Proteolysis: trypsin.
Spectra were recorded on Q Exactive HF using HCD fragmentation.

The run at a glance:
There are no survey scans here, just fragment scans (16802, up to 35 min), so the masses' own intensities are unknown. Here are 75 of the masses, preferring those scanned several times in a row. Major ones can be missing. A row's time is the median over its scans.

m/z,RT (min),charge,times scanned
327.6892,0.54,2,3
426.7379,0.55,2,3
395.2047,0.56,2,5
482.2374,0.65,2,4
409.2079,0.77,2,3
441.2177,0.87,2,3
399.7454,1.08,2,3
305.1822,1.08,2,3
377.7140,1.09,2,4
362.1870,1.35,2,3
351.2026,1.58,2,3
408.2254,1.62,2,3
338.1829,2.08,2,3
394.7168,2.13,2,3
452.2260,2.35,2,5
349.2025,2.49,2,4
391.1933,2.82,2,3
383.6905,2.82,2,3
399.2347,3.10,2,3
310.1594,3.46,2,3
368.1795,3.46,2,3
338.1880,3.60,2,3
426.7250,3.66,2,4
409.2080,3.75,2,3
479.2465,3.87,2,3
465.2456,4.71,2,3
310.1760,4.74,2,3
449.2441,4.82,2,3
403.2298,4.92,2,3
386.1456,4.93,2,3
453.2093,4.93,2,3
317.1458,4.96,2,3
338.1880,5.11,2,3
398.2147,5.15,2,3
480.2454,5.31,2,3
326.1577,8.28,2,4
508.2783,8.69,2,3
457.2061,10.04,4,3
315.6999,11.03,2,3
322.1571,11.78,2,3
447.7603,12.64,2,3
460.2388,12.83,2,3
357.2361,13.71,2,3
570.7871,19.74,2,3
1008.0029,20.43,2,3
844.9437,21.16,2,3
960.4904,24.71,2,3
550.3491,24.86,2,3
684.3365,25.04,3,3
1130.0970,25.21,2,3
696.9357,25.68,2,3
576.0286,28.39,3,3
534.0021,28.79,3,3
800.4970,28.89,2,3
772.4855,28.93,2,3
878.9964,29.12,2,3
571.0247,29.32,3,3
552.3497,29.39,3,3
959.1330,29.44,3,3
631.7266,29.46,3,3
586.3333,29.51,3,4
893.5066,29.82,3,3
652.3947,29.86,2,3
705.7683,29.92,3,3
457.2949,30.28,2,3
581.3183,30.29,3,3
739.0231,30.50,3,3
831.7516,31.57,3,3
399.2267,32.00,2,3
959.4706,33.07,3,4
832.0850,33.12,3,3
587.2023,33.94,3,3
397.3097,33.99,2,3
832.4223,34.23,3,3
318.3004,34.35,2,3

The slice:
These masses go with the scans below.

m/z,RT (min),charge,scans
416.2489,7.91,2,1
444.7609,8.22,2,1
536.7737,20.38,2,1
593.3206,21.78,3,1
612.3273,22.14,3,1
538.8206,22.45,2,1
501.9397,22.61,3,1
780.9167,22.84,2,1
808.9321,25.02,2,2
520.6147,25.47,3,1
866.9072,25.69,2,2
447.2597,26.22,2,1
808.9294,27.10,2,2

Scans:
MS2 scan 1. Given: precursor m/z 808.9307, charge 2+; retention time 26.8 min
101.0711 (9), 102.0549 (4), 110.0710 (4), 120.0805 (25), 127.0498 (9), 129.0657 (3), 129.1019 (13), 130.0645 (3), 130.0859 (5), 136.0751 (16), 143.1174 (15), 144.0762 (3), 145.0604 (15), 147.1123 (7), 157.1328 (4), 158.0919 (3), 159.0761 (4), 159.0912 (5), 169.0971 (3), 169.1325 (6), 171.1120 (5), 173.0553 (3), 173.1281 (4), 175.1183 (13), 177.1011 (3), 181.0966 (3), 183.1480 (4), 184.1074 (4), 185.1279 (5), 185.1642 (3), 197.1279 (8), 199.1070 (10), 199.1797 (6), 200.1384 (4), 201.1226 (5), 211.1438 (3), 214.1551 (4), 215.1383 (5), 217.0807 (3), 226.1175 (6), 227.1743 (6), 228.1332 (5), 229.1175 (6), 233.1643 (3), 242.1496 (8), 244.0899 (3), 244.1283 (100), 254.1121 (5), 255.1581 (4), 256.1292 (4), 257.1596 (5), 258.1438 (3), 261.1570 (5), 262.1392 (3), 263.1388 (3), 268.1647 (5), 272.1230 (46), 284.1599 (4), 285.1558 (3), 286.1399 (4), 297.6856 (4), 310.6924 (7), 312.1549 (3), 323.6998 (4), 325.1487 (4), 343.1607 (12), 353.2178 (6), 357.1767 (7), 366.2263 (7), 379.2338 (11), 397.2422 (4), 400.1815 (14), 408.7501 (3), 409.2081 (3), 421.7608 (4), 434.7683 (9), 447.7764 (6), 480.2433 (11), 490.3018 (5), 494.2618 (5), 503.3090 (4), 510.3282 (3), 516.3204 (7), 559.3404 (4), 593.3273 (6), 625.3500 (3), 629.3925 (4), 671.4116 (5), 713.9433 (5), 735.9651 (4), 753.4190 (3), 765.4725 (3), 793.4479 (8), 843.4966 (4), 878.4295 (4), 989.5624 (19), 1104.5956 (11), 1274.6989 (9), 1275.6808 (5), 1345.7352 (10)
Possible sequences:
1) (+57.02)-DVAGIDPVSLIAFDK (prob. 0.85)
2) something else (prob. 0.15)
Peak annotations:
internal-AG-CO 101.0711
immonium F 120.0805
internal-AG 129.0657
y1-H2O 129.1019
y1-NH3 130.0859
internal-VA-CO 143.1174
a1 145.0604
y1 147.1123
internal-IA-CO 157.1328
internal-PV-CO 169.1325
internal-VA 171.1120
b1 173.0553
internal-SL-CO 173.1281
internal-IA 185.1279
internal-PV 197.1279
internal-LI-CO 199.1797
internal-SL 201.1226
internal-LI 227.1743
internal-VAG 228.1332
internal-ID 229.1175
internal-AGI 242.1496
a2 244.1283
b2-H2O 254.1121
y2 262.1392
b2 272.1230
internal-PVS 284.1599
internal-GID 286.1399
internal-DPV 312.1549
b3-H2O 325.1487
b3 343.1607
internal-AGID 357.1767
internal-PVSL 397.2422
b4 400.1815
y3 409.2081
y4 480.2433
internal-PVSLI 510.3282
y5 593.3273
y7 793.4479
y9 989.5624
y10 1104.5956
y12 1274.6989
y13 1345.7352

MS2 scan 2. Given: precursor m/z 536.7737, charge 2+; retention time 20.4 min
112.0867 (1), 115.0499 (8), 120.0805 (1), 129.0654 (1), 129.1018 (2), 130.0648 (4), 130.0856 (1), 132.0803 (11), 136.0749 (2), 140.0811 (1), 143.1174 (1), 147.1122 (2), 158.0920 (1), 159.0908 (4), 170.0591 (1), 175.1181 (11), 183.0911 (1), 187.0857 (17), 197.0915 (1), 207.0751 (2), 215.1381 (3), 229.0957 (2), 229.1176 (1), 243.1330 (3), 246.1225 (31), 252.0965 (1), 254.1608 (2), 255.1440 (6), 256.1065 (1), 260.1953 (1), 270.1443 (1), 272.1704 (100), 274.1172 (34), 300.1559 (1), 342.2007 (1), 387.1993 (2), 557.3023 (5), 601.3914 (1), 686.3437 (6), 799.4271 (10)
Possible sequences:
1) SWLEGLDPR (prob. 0.98)
Peak annotations:
immonium R-NH3 112.0867
y1-NH3 158.0920
immonium W 159.0908
y1 175.1181
internal-LE-CO 215.1381
internal-LD 229.1176
internal-LE 243.1330
a2 246.1225
y2-H2O 254.1608
y2-NH3 255.1440
b2-H2O 256.1065
y2 272.1704
b2 274.1172
internal-LEG 300.1559
b3 387.1993
y5 557.3023
b6 686.3437
y7 799.4271

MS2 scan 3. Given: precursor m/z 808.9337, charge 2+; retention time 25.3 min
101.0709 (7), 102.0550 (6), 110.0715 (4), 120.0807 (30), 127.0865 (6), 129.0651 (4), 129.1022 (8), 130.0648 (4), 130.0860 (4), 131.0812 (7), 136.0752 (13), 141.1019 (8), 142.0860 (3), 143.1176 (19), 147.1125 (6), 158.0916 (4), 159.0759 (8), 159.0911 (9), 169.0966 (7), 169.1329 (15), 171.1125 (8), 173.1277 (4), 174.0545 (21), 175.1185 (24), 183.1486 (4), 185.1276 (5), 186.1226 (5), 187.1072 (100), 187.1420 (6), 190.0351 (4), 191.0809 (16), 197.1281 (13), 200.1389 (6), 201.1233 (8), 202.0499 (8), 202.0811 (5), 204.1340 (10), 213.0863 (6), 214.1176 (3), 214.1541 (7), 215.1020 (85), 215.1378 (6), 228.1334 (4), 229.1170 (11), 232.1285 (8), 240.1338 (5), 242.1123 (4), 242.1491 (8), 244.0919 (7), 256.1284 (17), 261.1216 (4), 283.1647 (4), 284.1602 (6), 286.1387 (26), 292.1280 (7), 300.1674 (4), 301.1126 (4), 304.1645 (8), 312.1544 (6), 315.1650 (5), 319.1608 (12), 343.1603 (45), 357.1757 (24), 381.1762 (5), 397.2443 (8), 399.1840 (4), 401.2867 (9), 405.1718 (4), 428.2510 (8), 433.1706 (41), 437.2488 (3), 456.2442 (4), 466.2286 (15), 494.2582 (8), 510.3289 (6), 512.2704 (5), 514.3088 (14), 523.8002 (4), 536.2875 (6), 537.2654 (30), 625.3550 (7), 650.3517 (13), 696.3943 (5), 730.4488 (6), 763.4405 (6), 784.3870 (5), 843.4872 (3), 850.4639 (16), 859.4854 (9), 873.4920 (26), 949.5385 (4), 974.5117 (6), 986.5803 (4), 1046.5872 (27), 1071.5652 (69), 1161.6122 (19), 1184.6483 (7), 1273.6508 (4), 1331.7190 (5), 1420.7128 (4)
Possible sequences:
1) DVAGIDPVSLIAFD(+57.02)K (prob. 0.40)
2) something else (prob. 0.60)
Peak annotations:
immonium F 120.0807
y1-H2O 129.1022
y1-NH3 130.0860
y1 147.1125
a2 187.1072
b2 215.1020
internal-VAG 228.1334
internal-AGI 242.1491
internal-PVS 284.1602
b3 286.1387
internal-DPV 312.1544
a4 315.1650
y2 319.1608
b4 343.1603
internal-AGID 357.1757
internal-PVSL 397.2443
internal-DPVS 399.1840
a5 428.2510
b5 456.2442
y3 466.2286
internal-PVSLI 510.3289
y9^2+ 523.8002
y4 537.2654
y5 650.3517
y6 763.4405
y7 850.4639
y8 949.5385
y9 1046.5872
y10 1161.6122
y12 1331.7190

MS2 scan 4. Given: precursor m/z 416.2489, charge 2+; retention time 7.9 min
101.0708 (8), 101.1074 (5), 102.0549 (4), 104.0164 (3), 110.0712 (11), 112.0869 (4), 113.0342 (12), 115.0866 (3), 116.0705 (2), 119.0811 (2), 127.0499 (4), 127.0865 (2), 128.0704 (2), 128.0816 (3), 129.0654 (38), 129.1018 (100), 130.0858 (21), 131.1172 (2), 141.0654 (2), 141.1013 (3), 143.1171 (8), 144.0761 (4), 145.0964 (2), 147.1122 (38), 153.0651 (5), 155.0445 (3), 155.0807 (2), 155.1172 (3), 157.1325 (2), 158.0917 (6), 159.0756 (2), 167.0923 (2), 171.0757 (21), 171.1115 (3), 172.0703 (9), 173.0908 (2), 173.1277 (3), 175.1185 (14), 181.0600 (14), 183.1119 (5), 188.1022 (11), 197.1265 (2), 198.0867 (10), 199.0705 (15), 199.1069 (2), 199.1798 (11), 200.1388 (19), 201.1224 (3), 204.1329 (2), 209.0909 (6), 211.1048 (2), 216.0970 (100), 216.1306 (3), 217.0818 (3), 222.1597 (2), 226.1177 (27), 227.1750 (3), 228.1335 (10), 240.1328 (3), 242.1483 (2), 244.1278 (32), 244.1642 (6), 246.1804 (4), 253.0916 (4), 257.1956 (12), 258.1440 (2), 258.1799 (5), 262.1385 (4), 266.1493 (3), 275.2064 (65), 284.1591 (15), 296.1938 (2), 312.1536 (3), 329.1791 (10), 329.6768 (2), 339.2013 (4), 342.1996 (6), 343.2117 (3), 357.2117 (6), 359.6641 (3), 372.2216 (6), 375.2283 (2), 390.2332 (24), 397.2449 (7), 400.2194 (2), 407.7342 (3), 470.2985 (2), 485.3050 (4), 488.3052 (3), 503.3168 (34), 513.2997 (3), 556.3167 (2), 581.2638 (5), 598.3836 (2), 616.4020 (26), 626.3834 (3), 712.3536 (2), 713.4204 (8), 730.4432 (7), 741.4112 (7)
Possible sequences:
1) TNIIDKK (prob. 0.50)
2) TNILDKK (prob. 0.50)
These differ only by I and L, which have the same mass.
Peak annotations under the best match:
immonium K 101.1074
y1-H2O 129.1018
y1-NH3 130.0858
y1 147.1122
a2 188.1022
b2-H2O 198.0867
b2-NH3 199.0705
internal-II-CO 199.1798
internal-NI-CO 200.1388
b2 216.0970
internal-II 227.1750
internal-NI 228.1335
internal-DK 244.1278
y2-H2O 257.1956
y2-NH3 258.1799
y2 275.2064
b3-NH3 312.1536
b3 329.1791
internal-IID 342.1996
y6-NH3^2+ 357.2117
y3-H2O 372.2216
y3 390.2332
precursor-NH3^2+ 407.7342
internal-IIDK 470.2985
y4-H2O 485.3050
y4 503.3168
y5 616.4020
y6-NH3 713.4204
y6 730.4432

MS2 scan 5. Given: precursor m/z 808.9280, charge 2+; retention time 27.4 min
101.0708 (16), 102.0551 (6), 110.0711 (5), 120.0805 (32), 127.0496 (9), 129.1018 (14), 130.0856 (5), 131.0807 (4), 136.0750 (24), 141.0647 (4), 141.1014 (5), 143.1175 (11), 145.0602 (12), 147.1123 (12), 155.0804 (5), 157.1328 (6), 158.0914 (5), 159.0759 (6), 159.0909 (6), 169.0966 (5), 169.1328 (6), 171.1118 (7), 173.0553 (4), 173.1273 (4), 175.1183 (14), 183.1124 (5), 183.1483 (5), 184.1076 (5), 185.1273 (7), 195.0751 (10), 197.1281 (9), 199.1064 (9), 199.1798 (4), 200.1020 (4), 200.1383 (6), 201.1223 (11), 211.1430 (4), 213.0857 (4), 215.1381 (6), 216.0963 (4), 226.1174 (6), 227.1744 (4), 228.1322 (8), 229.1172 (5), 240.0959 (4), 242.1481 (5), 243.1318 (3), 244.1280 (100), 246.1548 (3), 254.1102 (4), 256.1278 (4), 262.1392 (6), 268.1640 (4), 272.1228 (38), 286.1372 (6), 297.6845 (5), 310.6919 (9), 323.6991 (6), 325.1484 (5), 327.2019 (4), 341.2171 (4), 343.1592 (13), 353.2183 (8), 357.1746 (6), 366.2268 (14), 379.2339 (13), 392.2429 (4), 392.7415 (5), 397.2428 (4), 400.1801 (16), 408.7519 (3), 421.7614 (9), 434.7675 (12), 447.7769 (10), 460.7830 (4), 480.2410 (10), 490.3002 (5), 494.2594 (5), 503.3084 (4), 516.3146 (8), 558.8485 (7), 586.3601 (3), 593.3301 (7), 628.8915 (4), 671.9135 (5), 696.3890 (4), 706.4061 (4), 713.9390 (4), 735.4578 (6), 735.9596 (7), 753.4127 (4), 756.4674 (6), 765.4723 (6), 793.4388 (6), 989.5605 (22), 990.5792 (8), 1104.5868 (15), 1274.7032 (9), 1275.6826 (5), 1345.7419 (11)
Same precursor as scan 1. Recurring here: that scan's y2, y4, y5, y7, y9, y10, y12 and y13.
Possible sequences:
1) (+57.02)-DVAGIDPVSLIAFDK (prob. 0.85)
2) something else (prob. 0.15)
Peak annotations:
immonium F 120.0805
y1-H2O 129.1018
y1-NH3 130.0856
a1 145.0602
y1 147.1123
b1 173.0553
internal-VAG 228.1322
internal-AGI 242.1481
a2 244.1280
b2-H2O 254.1102
y2 262.1392
b2 272.1228
internal-GID 286.1372
b3-H2O 325.1484
internal-VAGI 341.2171
b3 343.1592
internal-AGID 357.1746
internal-PVSL 397.2428
b4 400.1801
y4 480.2410
y5 593.3301
y6 706.4061
y7 793.4388
y9 989.5605
y10 1104.5868
y12 1274.7032
y13 1345.7419

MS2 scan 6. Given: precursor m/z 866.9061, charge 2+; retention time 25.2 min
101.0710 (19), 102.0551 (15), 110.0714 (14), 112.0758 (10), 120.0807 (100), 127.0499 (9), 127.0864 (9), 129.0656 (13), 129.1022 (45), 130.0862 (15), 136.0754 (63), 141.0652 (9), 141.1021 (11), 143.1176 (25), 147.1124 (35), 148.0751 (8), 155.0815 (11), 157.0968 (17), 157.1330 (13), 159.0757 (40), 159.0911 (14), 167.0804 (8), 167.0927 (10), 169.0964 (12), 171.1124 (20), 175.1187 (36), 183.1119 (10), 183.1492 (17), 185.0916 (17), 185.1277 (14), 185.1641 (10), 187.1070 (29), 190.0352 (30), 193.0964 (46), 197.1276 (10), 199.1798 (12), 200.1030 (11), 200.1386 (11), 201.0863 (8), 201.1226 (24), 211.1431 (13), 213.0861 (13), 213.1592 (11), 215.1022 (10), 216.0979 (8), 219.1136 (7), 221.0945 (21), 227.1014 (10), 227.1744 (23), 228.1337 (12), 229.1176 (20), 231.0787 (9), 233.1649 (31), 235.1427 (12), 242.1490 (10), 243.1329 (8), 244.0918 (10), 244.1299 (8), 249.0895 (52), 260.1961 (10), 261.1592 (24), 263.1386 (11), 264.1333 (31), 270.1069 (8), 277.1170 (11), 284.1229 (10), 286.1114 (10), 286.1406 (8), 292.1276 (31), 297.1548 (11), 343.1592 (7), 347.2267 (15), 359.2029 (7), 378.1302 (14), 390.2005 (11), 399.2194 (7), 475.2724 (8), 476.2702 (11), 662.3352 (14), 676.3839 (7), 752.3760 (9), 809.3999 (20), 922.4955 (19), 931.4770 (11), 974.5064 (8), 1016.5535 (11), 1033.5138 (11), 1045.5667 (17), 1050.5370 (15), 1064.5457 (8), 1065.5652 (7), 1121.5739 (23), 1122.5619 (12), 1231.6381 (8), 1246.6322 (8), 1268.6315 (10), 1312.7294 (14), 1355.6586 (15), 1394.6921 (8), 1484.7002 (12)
Possible sequences:
1) M(+15.99)TESFAQLFE(+57.02)ESLK (prob. 0.85)
2) something else (prob. 0.15)
Peak annotations:
immonium Q 101.0710
immonium E 102.0551
immonium F 120.0807
y1-H2O 129.1022
y1-NH3 130.0862
y1 147.1124
b2-CH4SO 185.0916
a2 221.0945
b2-H2O 231.0787
b2 249.0895
y2 260.1961
y3 347.2267
b3 378.1302
y4 476.2702
y5 662.3352
y6 809.3999
y7 922.4955
y8-NH3 1033.5138
y8 1050.5370
y9 1121.5739
y10 1268.6315
y11 1355.6586
y12 1484.7002

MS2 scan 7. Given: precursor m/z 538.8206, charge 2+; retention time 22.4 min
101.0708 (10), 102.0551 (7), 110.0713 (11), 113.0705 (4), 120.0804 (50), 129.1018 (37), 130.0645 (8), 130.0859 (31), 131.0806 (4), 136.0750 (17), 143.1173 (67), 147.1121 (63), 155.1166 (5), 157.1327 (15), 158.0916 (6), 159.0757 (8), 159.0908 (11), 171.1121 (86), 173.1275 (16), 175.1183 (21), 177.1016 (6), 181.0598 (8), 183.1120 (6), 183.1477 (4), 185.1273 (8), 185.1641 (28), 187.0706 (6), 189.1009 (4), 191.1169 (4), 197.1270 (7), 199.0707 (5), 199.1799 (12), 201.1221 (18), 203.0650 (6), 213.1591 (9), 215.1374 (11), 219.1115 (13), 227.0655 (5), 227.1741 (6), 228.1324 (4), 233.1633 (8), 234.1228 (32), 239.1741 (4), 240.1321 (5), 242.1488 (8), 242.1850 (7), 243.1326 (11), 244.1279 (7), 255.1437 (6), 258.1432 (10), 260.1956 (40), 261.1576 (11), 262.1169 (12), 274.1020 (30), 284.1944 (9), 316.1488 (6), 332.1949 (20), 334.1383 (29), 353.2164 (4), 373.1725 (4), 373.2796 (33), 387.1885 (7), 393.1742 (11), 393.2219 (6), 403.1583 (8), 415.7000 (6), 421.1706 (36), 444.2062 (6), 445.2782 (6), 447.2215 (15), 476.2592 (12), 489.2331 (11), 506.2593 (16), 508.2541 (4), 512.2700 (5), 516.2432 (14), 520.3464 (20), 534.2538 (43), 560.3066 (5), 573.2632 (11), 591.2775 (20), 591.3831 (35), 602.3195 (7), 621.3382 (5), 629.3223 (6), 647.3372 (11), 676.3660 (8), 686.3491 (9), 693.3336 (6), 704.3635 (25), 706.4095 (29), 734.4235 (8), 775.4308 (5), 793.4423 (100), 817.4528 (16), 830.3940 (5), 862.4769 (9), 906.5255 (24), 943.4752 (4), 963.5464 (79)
Possible sequences:
1) LGLSDAFLIK (prob. 0.99)
Peak annotations:
immonium F 120.0804
y1-H2O 129.1018
y1-NH3 130.0859
a2 143.1173
y1 147.1121
internal-DA-CO 159.0757
b2 171.1121
internal-LS-CO 173.1275
internal-LS-H2O 183.1120
internal-DA 187.0706
internal-AF-CO 191.1169
internal-LI-CO 199.1799
internal-LS 201.1221
internal-SD 203.0650
internal-AF 219.1115
internal-LI 227.1741
internal-FL-CO 233.1633
internal-GLS-H2O 240.1321
y2-H2O 242.1850
internal-GLS 258.1432
y2 260.1956
internal-FL 261.1576
internal-SDA 274.1020
b3 284.1944
internal-LSD 316.1488
internal-AFL 332.1949
internal-DAF 334.1383
b4-H2O 353.2164
internal-GLSD 373.1725
y3 373.2796
internal-LSDA 387.1885
internal-SDAF 421.1706
internal-AFLI 445.2782
internal-DAFL 447.2215
y4 520.3464
y5 591.3831
a7 676.3660
b7-H2O 686.3491
b7 704.3635
y6 706.4095
y7-H2O 775.4308
y7 793.4423
y8 906.5255
y9 963.5464

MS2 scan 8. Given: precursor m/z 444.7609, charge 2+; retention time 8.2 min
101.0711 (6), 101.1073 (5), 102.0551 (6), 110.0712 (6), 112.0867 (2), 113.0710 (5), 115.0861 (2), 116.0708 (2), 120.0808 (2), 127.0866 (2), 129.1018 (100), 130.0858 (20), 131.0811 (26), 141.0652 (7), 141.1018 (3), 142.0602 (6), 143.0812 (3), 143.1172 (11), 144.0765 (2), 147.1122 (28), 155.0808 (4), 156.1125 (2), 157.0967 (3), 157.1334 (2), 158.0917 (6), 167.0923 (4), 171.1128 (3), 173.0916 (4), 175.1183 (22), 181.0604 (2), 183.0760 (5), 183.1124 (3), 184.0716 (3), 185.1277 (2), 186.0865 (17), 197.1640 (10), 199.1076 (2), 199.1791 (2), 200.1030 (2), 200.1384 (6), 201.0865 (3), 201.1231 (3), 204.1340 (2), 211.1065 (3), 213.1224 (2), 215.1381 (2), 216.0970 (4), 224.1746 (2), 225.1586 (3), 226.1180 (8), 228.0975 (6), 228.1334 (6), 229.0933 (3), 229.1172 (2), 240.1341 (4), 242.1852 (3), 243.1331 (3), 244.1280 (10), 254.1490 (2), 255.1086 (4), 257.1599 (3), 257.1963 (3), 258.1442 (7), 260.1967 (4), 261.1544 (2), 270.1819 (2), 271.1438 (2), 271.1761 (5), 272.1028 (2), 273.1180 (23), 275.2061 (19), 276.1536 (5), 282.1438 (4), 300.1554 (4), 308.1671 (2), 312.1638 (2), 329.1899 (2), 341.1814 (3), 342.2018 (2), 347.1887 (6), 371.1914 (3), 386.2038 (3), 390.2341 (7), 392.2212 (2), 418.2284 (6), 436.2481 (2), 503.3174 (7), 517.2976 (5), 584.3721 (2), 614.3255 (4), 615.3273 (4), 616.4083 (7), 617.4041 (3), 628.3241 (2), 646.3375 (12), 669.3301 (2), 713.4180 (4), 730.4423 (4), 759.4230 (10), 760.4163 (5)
Possible sequences:
1) (+57.02)-TNIIDKK (prob. 0.55)
2) (+57.02)-TNILDKK (prob. 0.30)
These differ only by I and L, which have the same mass.
Peak annotations under the best match:
immonium K 101.1073
y1-H2O 129.1018
y1-NH3 130.0858
a1 131.0811
y1 147.1122
b2-H2O 255.1086
y2-H2O 257.1963
b2 273.1180
y2 275.2061
internal-IID 342.2018
b3 386.2038
y3 390.2341
precursor-NH3^2+ 436.2481
y4 503.3174
y5 616.4083
y6-NH3 713.4180
y6 730.4423

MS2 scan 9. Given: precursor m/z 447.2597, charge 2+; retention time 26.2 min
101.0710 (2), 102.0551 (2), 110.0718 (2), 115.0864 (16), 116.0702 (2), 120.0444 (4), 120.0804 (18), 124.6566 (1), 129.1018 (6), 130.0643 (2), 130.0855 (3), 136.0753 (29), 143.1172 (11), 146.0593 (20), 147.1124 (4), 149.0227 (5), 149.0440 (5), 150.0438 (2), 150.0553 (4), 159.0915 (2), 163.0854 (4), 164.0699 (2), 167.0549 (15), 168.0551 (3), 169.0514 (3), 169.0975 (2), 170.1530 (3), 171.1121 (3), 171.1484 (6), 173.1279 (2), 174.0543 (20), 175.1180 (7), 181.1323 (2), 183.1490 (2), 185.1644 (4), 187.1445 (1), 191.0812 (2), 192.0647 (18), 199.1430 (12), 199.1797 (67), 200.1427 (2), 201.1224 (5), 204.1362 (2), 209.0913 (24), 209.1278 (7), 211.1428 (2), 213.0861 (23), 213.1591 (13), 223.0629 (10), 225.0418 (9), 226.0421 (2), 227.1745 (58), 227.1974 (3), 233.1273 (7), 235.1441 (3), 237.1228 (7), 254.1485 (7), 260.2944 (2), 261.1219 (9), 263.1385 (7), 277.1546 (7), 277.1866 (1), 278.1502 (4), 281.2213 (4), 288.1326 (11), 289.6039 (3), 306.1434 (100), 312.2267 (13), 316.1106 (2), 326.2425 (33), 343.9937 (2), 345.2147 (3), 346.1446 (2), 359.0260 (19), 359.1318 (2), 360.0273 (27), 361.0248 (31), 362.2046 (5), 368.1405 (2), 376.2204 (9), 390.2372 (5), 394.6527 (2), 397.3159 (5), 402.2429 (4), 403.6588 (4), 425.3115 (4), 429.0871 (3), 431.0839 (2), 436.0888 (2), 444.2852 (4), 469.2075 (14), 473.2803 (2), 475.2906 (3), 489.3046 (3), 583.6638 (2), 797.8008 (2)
Possible sequences: no peptide assigned

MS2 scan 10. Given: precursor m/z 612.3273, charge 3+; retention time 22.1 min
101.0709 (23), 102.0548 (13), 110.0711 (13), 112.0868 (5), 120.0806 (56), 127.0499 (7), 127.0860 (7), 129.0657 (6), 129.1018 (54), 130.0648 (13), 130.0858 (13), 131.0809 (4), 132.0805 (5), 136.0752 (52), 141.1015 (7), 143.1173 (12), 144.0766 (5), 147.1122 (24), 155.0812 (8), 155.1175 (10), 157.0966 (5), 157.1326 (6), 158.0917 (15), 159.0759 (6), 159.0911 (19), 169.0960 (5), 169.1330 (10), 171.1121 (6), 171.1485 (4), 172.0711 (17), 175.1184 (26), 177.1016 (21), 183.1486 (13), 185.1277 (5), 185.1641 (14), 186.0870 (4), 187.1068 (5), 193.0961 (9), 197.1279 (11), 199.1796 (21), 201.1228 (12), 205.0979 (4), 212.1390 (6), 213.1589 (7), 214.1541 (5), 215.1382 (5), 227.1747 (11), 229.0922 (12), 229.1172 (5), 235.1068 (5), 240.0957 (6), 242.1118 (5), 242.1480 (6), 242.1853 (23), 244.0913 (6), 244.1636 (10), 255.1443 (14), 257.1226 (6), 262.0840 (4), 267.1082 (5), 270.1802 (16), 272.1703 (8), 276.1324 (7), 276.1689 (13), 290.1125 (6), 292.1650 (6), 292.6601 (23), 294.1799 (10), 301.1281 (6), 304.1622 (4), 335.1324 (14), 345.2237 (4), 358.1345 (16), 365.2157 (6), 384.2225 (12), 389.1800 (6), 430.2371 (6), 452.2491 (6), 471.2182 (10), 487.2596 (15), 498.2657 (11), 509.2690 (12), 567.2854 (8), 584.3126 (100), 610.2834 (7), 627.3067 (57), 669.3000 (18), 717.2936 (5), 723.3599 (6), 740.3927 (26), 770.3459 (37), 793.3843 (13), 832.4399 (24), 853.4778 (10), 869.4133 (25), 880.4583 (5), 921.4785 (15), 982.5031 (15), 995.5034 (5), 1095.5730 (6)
Possible sequences:
1) (+57.02)-VLNNEIILVTC(+57.02)GSAFK (prob. 0.85)
2) something else (prob. 0.15)
Peak annotations:
immonium E 102.0548
immonium F 120.0806
a1 129.1018
y1-NH3 130.0858
y1 147.1122
b1 157.0966
a2 242.1853
b2 270.1802
y2-H2O 276.1689
y2 294.1799
internal-NNE 358.1345
y3 365.2157
b3 384.2225
y4 452.2491
internal-LNNE 471.2182
b4 498.2657
y5 509.2690
b5-NH3 610.2834
b5 627.3067
y6 669.3000
b6-NH3 723.3599
b6 740.3927
y7 770.3459
b7 853.4778
y8 869.4133
y9 982.5031
y10 1095.5730

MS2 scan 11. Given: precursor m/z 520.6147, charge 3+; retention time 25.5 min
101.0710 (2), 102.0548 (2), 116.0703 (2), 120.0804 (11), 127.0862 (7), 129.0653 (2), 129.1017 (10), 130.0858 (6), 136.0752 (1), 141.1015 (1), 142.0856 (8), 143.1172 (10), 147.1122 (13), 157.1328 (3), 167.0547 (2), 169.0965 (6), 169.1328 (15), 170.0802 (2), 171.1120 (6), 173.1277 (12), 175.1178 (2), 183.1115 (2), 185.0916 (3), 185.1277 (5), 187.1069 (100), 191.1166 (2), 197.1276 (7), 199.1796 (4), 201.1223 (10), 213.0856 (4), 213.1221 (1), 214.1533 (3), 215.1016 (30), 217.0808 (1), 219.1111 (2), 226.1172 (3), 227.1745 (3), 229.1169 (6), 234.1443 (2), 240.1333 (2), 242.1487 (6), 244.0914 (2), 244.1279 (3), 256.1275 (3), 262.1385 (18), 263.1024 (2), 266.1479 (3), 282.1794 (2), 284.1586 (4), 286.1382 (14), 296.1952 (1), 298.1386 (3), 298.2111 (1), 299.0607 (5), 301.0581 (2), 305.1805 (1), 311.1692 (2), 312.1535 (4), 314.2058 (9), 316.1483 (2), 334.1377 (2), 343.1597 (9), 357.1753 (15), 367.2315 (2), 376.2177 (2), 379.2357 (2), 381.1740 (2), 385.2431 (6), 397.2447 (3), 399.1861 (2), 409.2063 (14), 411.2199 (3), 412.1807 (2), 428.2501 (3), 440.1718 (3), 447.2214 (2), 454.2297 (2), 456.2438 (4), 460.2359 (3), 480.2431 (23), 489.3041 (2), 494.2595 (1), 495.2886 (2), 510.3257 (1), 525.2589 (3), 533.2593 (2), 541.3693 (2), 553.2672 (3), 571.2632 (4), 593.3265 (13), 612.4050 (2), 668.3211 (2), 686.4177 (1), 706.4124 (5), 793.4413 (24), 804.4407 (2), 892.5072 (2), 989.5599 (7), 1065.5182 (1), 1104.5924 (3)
Relative to scan 5, this peptide measures about 57.02 Da lighter. Shared peaks include that scan's y1, y2, y4, y5, y6, y7, y9 and y10. Shifted by that mass: scan 5's b2 to 215.1016, b3 to 286.1382, b4 to 343.1597.
Possible sequences:
1) DVAGIDPVSLIAFDK (prob. 0.99)
Peak annotations:
internal-AG-CO 101.0710
immonium F 120.0804
internal-AG 129.0653
y1-H2O 129.1017
y1-NH3 130.0858
internal-VA-CO 143.1172
y1 147.1122
internal-IA-CO 157.1328
internal-PV-CO 169.1328
internal-VA 171.1120
internal-SL-CO 173.1277
internal-SL-H2O 183.1115
internal-DP-CO 185.0916
internal-IA 185.1277
a2 187.1069
internal-AF-CO 191.1166
internal-PV 197.1276
internal-LI-CO 199.1796
internal-SL 201.1223
internal-DP 213.0856
b2 215.1016
internal-AF 219.1111
internal-LI 227.1745
internal-ID 229.1169
internal-AGI 242.1487
y2-H2O 244.1279
y2 262.1385
internal-FD 263.1024
internal-PVS-H2O 266.1479
internal-PVS 284.1586
b3 286.1382
internal-SLI-H2O 296.1952
internal-LIA 298.2111
internal-DPV 312.1535
internal-SLI 314.2058
internal-AFD 334.1377
b4 343.1597
internal-AGID 357.1753
internal-SLIA 385.2431
internal-PVSL 397.2447
internal-DPVS 399.1861
y3 409.2063
a5 428.2501
internal-IAFD 447.2214
b5 456.2438
y4 480.2431
y9^2+ 495.2886
internal-PVSLI 510.3257
y5 593.3265
b7 668.3211
y6 706.4124
y7 793.4413
y8 892.5072
y9 989.5599
y10 1104.5924

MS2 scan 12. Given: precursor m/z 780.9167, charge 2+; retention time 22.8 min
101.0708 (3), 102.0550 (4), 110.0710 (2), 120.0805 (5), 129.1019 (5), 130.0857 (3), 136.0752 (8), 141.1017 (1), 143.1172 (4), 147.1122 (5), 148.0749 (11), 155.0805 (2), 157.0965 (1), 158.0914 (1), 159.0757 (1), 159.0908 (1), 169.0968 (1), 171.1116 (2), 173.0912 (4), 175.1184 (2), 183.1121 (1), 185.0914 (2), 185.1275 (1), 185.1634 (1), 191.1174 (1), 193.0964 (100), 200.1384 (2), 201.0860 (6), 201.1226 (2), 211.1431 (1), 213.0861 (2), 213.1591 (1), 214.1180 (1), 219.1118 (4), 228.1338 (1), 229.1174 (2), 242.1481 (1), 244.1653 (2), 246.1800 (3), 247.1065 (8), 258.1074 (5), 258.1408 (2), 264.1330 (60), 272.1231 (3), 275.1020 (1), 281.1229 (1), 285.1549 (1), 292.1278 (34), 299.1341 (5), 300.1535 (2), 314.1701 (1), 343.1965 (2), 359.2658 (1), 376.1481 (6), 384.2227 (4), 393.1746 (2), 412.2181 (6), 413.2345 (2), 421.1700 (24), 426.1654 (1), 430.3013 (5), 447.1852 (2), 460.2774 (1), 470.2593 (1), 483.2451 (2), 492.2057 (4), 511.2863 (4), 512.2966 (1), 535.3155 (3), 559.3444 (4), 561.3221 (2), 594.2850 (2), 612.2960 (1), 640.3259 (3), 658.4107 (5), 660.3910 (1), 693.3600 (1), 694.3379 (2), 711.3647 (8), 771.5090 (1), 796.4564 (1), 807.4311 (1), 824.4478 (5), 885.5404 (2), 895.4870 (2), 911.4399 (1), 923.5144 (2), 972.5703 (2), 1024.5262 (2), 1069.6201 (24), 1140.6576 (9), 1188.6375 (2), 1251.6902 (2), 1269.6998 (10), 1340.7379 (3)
Possible sequences:
1) (+57.02)-YAEAPSNIVEALVK (prob. 0.85)
2) something else (prob. 0.15)
Peak annotations:
immonium E 102.0550
y1-H2O 129.1019
y1-NH3 130.0857
immonium Y 136.0752
internal-AP-CO 141.1017
y1 147.1122
internal-PS-CO 157.0965
internal-AP 169.0968
internal-AE-CO 173.0912
internal-PS 185.0914
internal-AL 185.1275
internal-IV-CO 185.1634
a1 193.0964
internal-NI-CO 200.1384
internal-AE 201.0860
internal-VE-CO 201.1226
internal-IV 213.1591
internal-NI 228.1338
internal-VE 229.1174
y2 246.1800
a2 264.1330
internal-AEA 272.1231
internal-PSN-H2O 281.1229
b2 292.1278
internal-PSN 299.1341
internal-VEA 300.1535
internal-EAL 314.1701
y3 359.2658
a3 393.1746
internal-PSNI 412.2181
internal-IVEA 413.2345
b3 421.1700
y4 430.3013
b4 492.2057
internal-PSNIV 511.2863
y10^2+ 535.3155
y5 559.3444
internal-PSNIVE 640.3259
y6 658.4107
y8 885.5404
y9 972.5703
y10 1069.6201
y11 1140.6576
y12-H2O 1251.6902
y12 1269.6998
y13 1340.7379

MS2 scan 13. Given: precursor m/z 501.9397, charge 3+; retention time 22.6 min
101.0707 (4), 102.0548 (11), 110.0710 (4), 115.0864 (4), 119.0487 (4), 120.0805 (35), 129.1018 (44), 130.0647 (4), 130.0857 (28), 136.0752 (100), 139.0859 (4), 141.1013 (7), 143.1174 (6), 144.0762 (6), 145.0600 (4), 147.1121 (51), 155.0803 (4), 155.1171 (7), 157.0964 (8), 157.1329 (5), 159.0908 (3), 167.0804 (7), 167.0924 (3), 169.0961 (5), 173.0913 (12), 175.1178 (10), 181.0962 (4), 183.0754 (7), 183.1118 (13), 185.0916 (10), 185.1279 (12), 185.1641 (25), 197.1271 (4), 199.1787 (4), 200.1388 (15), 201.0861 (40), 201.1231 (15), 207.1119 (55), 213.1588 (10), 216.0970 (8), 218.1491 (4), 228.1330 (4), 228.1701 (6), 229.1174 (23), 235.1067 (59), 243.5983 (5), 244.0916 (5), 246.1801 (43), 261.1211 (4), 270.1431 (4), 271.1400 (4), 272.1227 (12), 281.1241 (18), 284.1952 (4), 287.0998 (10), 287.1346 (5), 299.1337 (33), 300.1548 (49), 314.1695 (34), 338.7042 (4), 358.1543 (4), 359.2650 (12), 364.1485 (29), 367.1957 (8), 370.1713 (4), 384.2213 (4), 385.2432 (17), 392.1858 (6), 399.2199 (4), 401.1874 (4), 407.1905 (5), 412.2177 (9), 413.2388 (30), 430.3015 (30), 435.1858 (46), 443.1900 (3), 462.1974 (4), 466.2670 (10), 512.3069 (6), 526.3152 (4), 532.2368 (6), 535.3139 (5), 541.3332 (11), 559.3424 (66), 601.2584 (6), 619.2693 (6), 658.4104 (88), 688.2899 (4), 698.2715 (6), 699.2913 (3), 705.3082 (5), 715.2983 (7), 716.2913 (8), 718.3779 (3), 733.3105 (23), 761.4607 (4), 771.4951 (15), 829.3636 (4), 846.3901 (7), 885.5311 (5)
Against scan 12, the neutral mass is about 57.02 Da lighter. Recurring here: that scan's y1, y2, y3, y4, y5, y6, y8 and y10^2+. Shifted by that mass: scan 12's b2 to 235.1067, b3 to 364.1485, b4 to 435.1858.
Possible sequences:
1) YAEAPSNIVEALVK (prob. 0.99)
Peak annotations:
immonium E 102.0548
y1-H2O 129.1018
y1-NH3 130.0857
immonium Y 136.0752
internal-AP-CO 141.1013
y1 147.1121
internal-PS-CO 157.0964
internal-AL-CO 157.1329
internal-PS-H2O 167.0804
internal-AP 169.0961
internal-AE-CO 173.0913
internal-AE-H2O 183.0754
internal-PS 185.0916
internal-AL 185.1279
internal-IV-CO 185.1641
internal-NI-CO 200.1388
internal-AE 201.0861
internal-VE-CO 201.1231
a2 207.1119
internal-IV 213.1588
internal-NI 228.1330
y2-H2O 228.1701
internal-VE 229.1174
b2 235.1067
y2 246.1801
internal-AEA 272.1227
internal-PSN-H2O 281.1241
internal-ALV 284.1952
internal-PSN 299.1337
internal-VEA 300.1548
internal-EAL 314.1695
y3 359.2650
b3 364.1485
internal-APSN 370.1713
a4 407.1905
internal-PSNI 412.2177
internal-IVEA 413.2388
y4 430.3015
b4 435.1858
b5 532.2368
y10^2+ 535.3139
y5-H2O 541.3332
y5 559.3424
b6-H2O 601.2584
b6 619.2693
y6 658.4104
b7-H2O 715.2983
b7-NH3 716.2913
b7 733.3105
y7 771.4951
b8-NH3 829.3636
b8 846.3901
y8 885.5311

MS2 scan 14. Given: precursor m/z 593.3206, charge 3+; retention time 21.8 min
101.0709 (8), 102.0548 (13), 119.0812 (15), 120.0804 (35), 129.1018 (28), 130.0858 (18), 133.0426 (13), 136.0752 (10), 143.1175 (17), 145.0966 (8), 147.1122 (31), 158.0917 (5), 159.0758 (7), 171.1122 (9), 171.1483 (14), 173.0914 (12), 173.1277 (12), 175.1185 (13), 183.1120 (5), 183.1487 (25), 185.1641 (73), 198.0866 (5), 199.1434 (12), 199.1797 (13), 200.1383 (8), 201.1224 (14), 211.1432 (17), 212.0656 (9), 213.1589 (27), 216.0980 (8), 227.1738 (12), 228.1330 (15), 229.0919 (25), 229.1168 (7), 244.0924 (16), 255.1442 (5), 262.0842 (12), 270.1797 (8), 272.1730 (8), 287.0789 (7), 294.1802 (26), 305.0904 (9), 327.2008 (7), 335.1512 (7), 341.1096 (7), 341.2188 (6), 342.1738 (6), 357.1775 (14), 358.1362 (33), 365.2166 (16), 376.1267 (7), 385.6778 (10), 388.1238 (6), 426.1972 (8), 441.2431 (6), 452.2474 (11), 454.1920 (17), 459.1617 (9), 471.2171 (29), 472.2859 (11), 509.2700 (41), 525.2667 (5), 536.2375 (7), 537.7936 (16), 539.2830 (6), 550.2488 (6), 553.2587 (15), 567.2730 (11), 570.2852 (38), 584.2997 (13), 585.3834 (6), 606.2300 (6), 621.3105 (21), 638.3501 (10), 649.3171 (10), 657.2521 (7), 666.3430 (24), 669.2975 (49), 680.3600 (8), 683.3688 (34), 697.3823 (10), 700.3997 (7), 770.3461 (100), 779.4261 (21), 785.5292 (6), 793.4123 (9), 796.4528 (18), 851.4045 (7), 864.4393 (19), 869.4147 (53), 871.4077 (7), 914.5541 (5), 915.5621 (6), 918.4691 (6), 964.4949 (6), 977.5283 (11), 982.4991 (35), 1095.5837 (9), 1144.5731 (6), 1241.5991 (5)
Relative to scan 10, the neutral mass is about 57.02 Da lighter. The peaks in common include that scan's y3, y4, y5, y6, y7, y8, y9 and y10. Shifted by that mass: that scan's b2 to 213.1589, b3 to 327.2008, b4 to 441.2431, b5 to 570.2852, b6 to 683.3688.
Possible sequences:
1) VLNNEIILVTC(+57.02)GSAFK (prob. 0.99)
Peak annotations:
immonium E 102.0548
immonium F 120.0804
y1-H2O 129.1018
y1-NH3 130.0858
immonium C(cam) 133.0426
y1 147.1122
internal-SA 159.0758
internal-VT-CO 173.1277
y3^2+ 183.1120
a2 185.1641
internal-GSA-H2O 198.0866
internal-II-CO 199.1797
internal-LN-CO 200.1383
internal-VT 201.1224
b2 213.1589
internal-GSA 216.0980
internal-II 227.1738
internal-LN 228.1330
internal-NN 229.0919
internal-NE 244.0924
internal-TC(+57.02) 262.0842
internal-C(+57.02)GS-H2O 287.0789
y2 294.1802
internal-C(+57.02)GS 305.0904
b3 327.2008
y6^2+ 335.1512
internal-LNN 342.1738
internal-NEI 357.1775
internal-NNE 358.1362
y3 365.2166
internal-C(+57.02)GSA 376.1267
y7^2+ 385.6778
b4 441.2431
y4 452.2474
internal-LNNE 471.2171
y5 509.2700
b5-NH3 553.2587
b5 570.2852
b6-NH3 666.3430
y6 669.2975
b6 683.3688
y7 770.3461
b7-NH3 779.4261
b7 796.4528
y8-H2O 851.4045
y8 869.4147
y9-H2O 964.4949
y9 982.4991
y10 1095.5837

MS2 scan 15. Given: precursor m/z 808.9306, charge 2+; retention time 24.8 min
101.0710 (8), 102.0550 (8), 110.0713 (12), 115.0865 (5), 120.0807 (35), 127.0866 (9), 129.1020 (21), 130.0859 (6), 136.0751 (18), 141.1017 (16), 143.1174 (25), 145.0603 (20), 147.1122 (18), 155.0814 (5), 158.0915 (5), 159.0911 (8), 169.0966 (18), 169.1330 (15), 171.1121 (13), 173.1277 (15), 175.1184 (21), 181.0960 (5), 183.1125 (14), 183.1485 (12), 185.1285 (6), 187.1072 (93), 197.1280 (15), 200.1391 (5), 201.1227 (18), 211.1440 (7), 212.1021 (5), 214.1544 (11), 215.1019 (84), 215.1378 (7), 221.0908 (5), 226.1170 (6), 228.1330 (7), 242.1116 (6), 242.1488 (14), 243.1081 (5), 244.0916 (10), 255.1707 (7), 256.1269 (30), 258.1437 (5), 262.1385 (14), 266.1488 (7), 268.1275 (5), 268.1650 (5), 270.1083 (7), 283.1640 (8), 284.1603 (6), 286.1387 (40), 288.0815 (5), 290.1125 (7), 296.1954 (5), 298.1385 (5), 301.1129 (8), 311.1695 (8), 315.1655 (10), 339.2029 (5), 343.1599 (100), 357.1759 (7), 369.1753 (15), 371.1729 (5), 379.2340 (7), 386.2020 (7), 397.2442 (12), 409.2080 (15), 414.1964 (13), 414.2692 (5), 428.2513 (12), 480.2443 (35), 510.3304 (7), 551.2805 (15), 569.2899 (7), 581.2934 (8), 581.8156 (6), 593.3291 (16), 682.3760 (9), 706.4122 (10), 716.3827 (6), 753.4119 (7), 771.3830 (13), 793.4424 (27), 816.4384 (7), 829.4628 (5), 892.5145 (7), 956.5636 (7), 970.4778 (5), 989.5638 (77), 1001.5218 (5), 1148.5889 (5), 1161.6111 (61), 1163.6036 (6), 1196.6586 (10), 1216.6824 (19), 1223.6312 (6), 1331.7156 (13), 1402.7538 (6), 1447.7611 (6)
Same precursor as scan 1, but 2 min earlier. A modification may sit on another residue here, which would move the fragments between the two sites. Recurring here: scan 1's y1, y2, y3, y4, y5, y7 and y9.
Possible sequences:
1) DVAGID(+57.02)PVSLIAFDK (prob. 0.90)
Peak annotations:
immonium F 120.0807
y1-H2O 129.1020
y1-NH3 130.0859
internal-VA-CO 143.1174
y1 147.1122
internal-PV-CO 169.1330
internal-VA 171.1121
internal-SL-CO 173.1277
internal-SL-H2O 183.1125
internal-IA 185.1285
a2 187.1072
internal-PV 197.1280
internal-SL 201.1227
b2 215.1019
internal-VAG 228.1330
internal-D(+57.02)P-CO 242.1116
internal-AGI 242.1488
a3 258.1437
y2 262.1385
internal-PVS-H2O 266.1488
b3-H2O 268.1275
internal-D(+57.02)P 270.1083
internal-PVS 284.1603
b3 286.1387
a4 315.1655
b4 343.1599
internal-D(+57.02)PV 369.1753
internal-PVSL 397.2442
y3 409.2080
internal-AGID(+57.02) 414.1964
y4 480.2443
internal-PVSLI 510.3304
y5 593.3291
y6 706.4122
y7 793.4424
y8 892.5145
y9 989.5638
y10 1161.6111
y12 1331.7156
y13 1402.7538

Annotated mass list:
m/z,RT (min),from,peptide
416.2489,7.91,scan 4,TNIIDKK (I or L uncertain)
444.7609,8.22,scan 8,(+57.02)-TNIIDKK (I or L uncertain)
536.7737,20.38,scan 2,SWLEGLDPR
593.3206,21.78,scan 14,VLNNEIILVTC(+57.02)GSAFK
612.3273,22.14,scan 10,(+57.02)-VLNNEIILVTC(+57.02)GSAFK
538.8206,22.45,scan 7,LGLSDAFLIK
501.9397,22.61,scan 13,YAEAPSNIVEALVK
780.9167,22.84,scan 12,(+57.02)-YAEAPSNIVEALVK
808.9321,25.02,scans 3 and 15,DVAGID(+57.02)PVSLIAFDK
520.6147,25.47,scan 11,DVAGIDPVSLIAFDK
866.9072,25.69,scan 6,M(+15.99)TESFAQLFE(+57.02)ESLK
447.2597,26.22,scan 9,no label
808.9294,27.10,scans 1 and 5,(+57.02)-DVAGIDPVSLIAFDK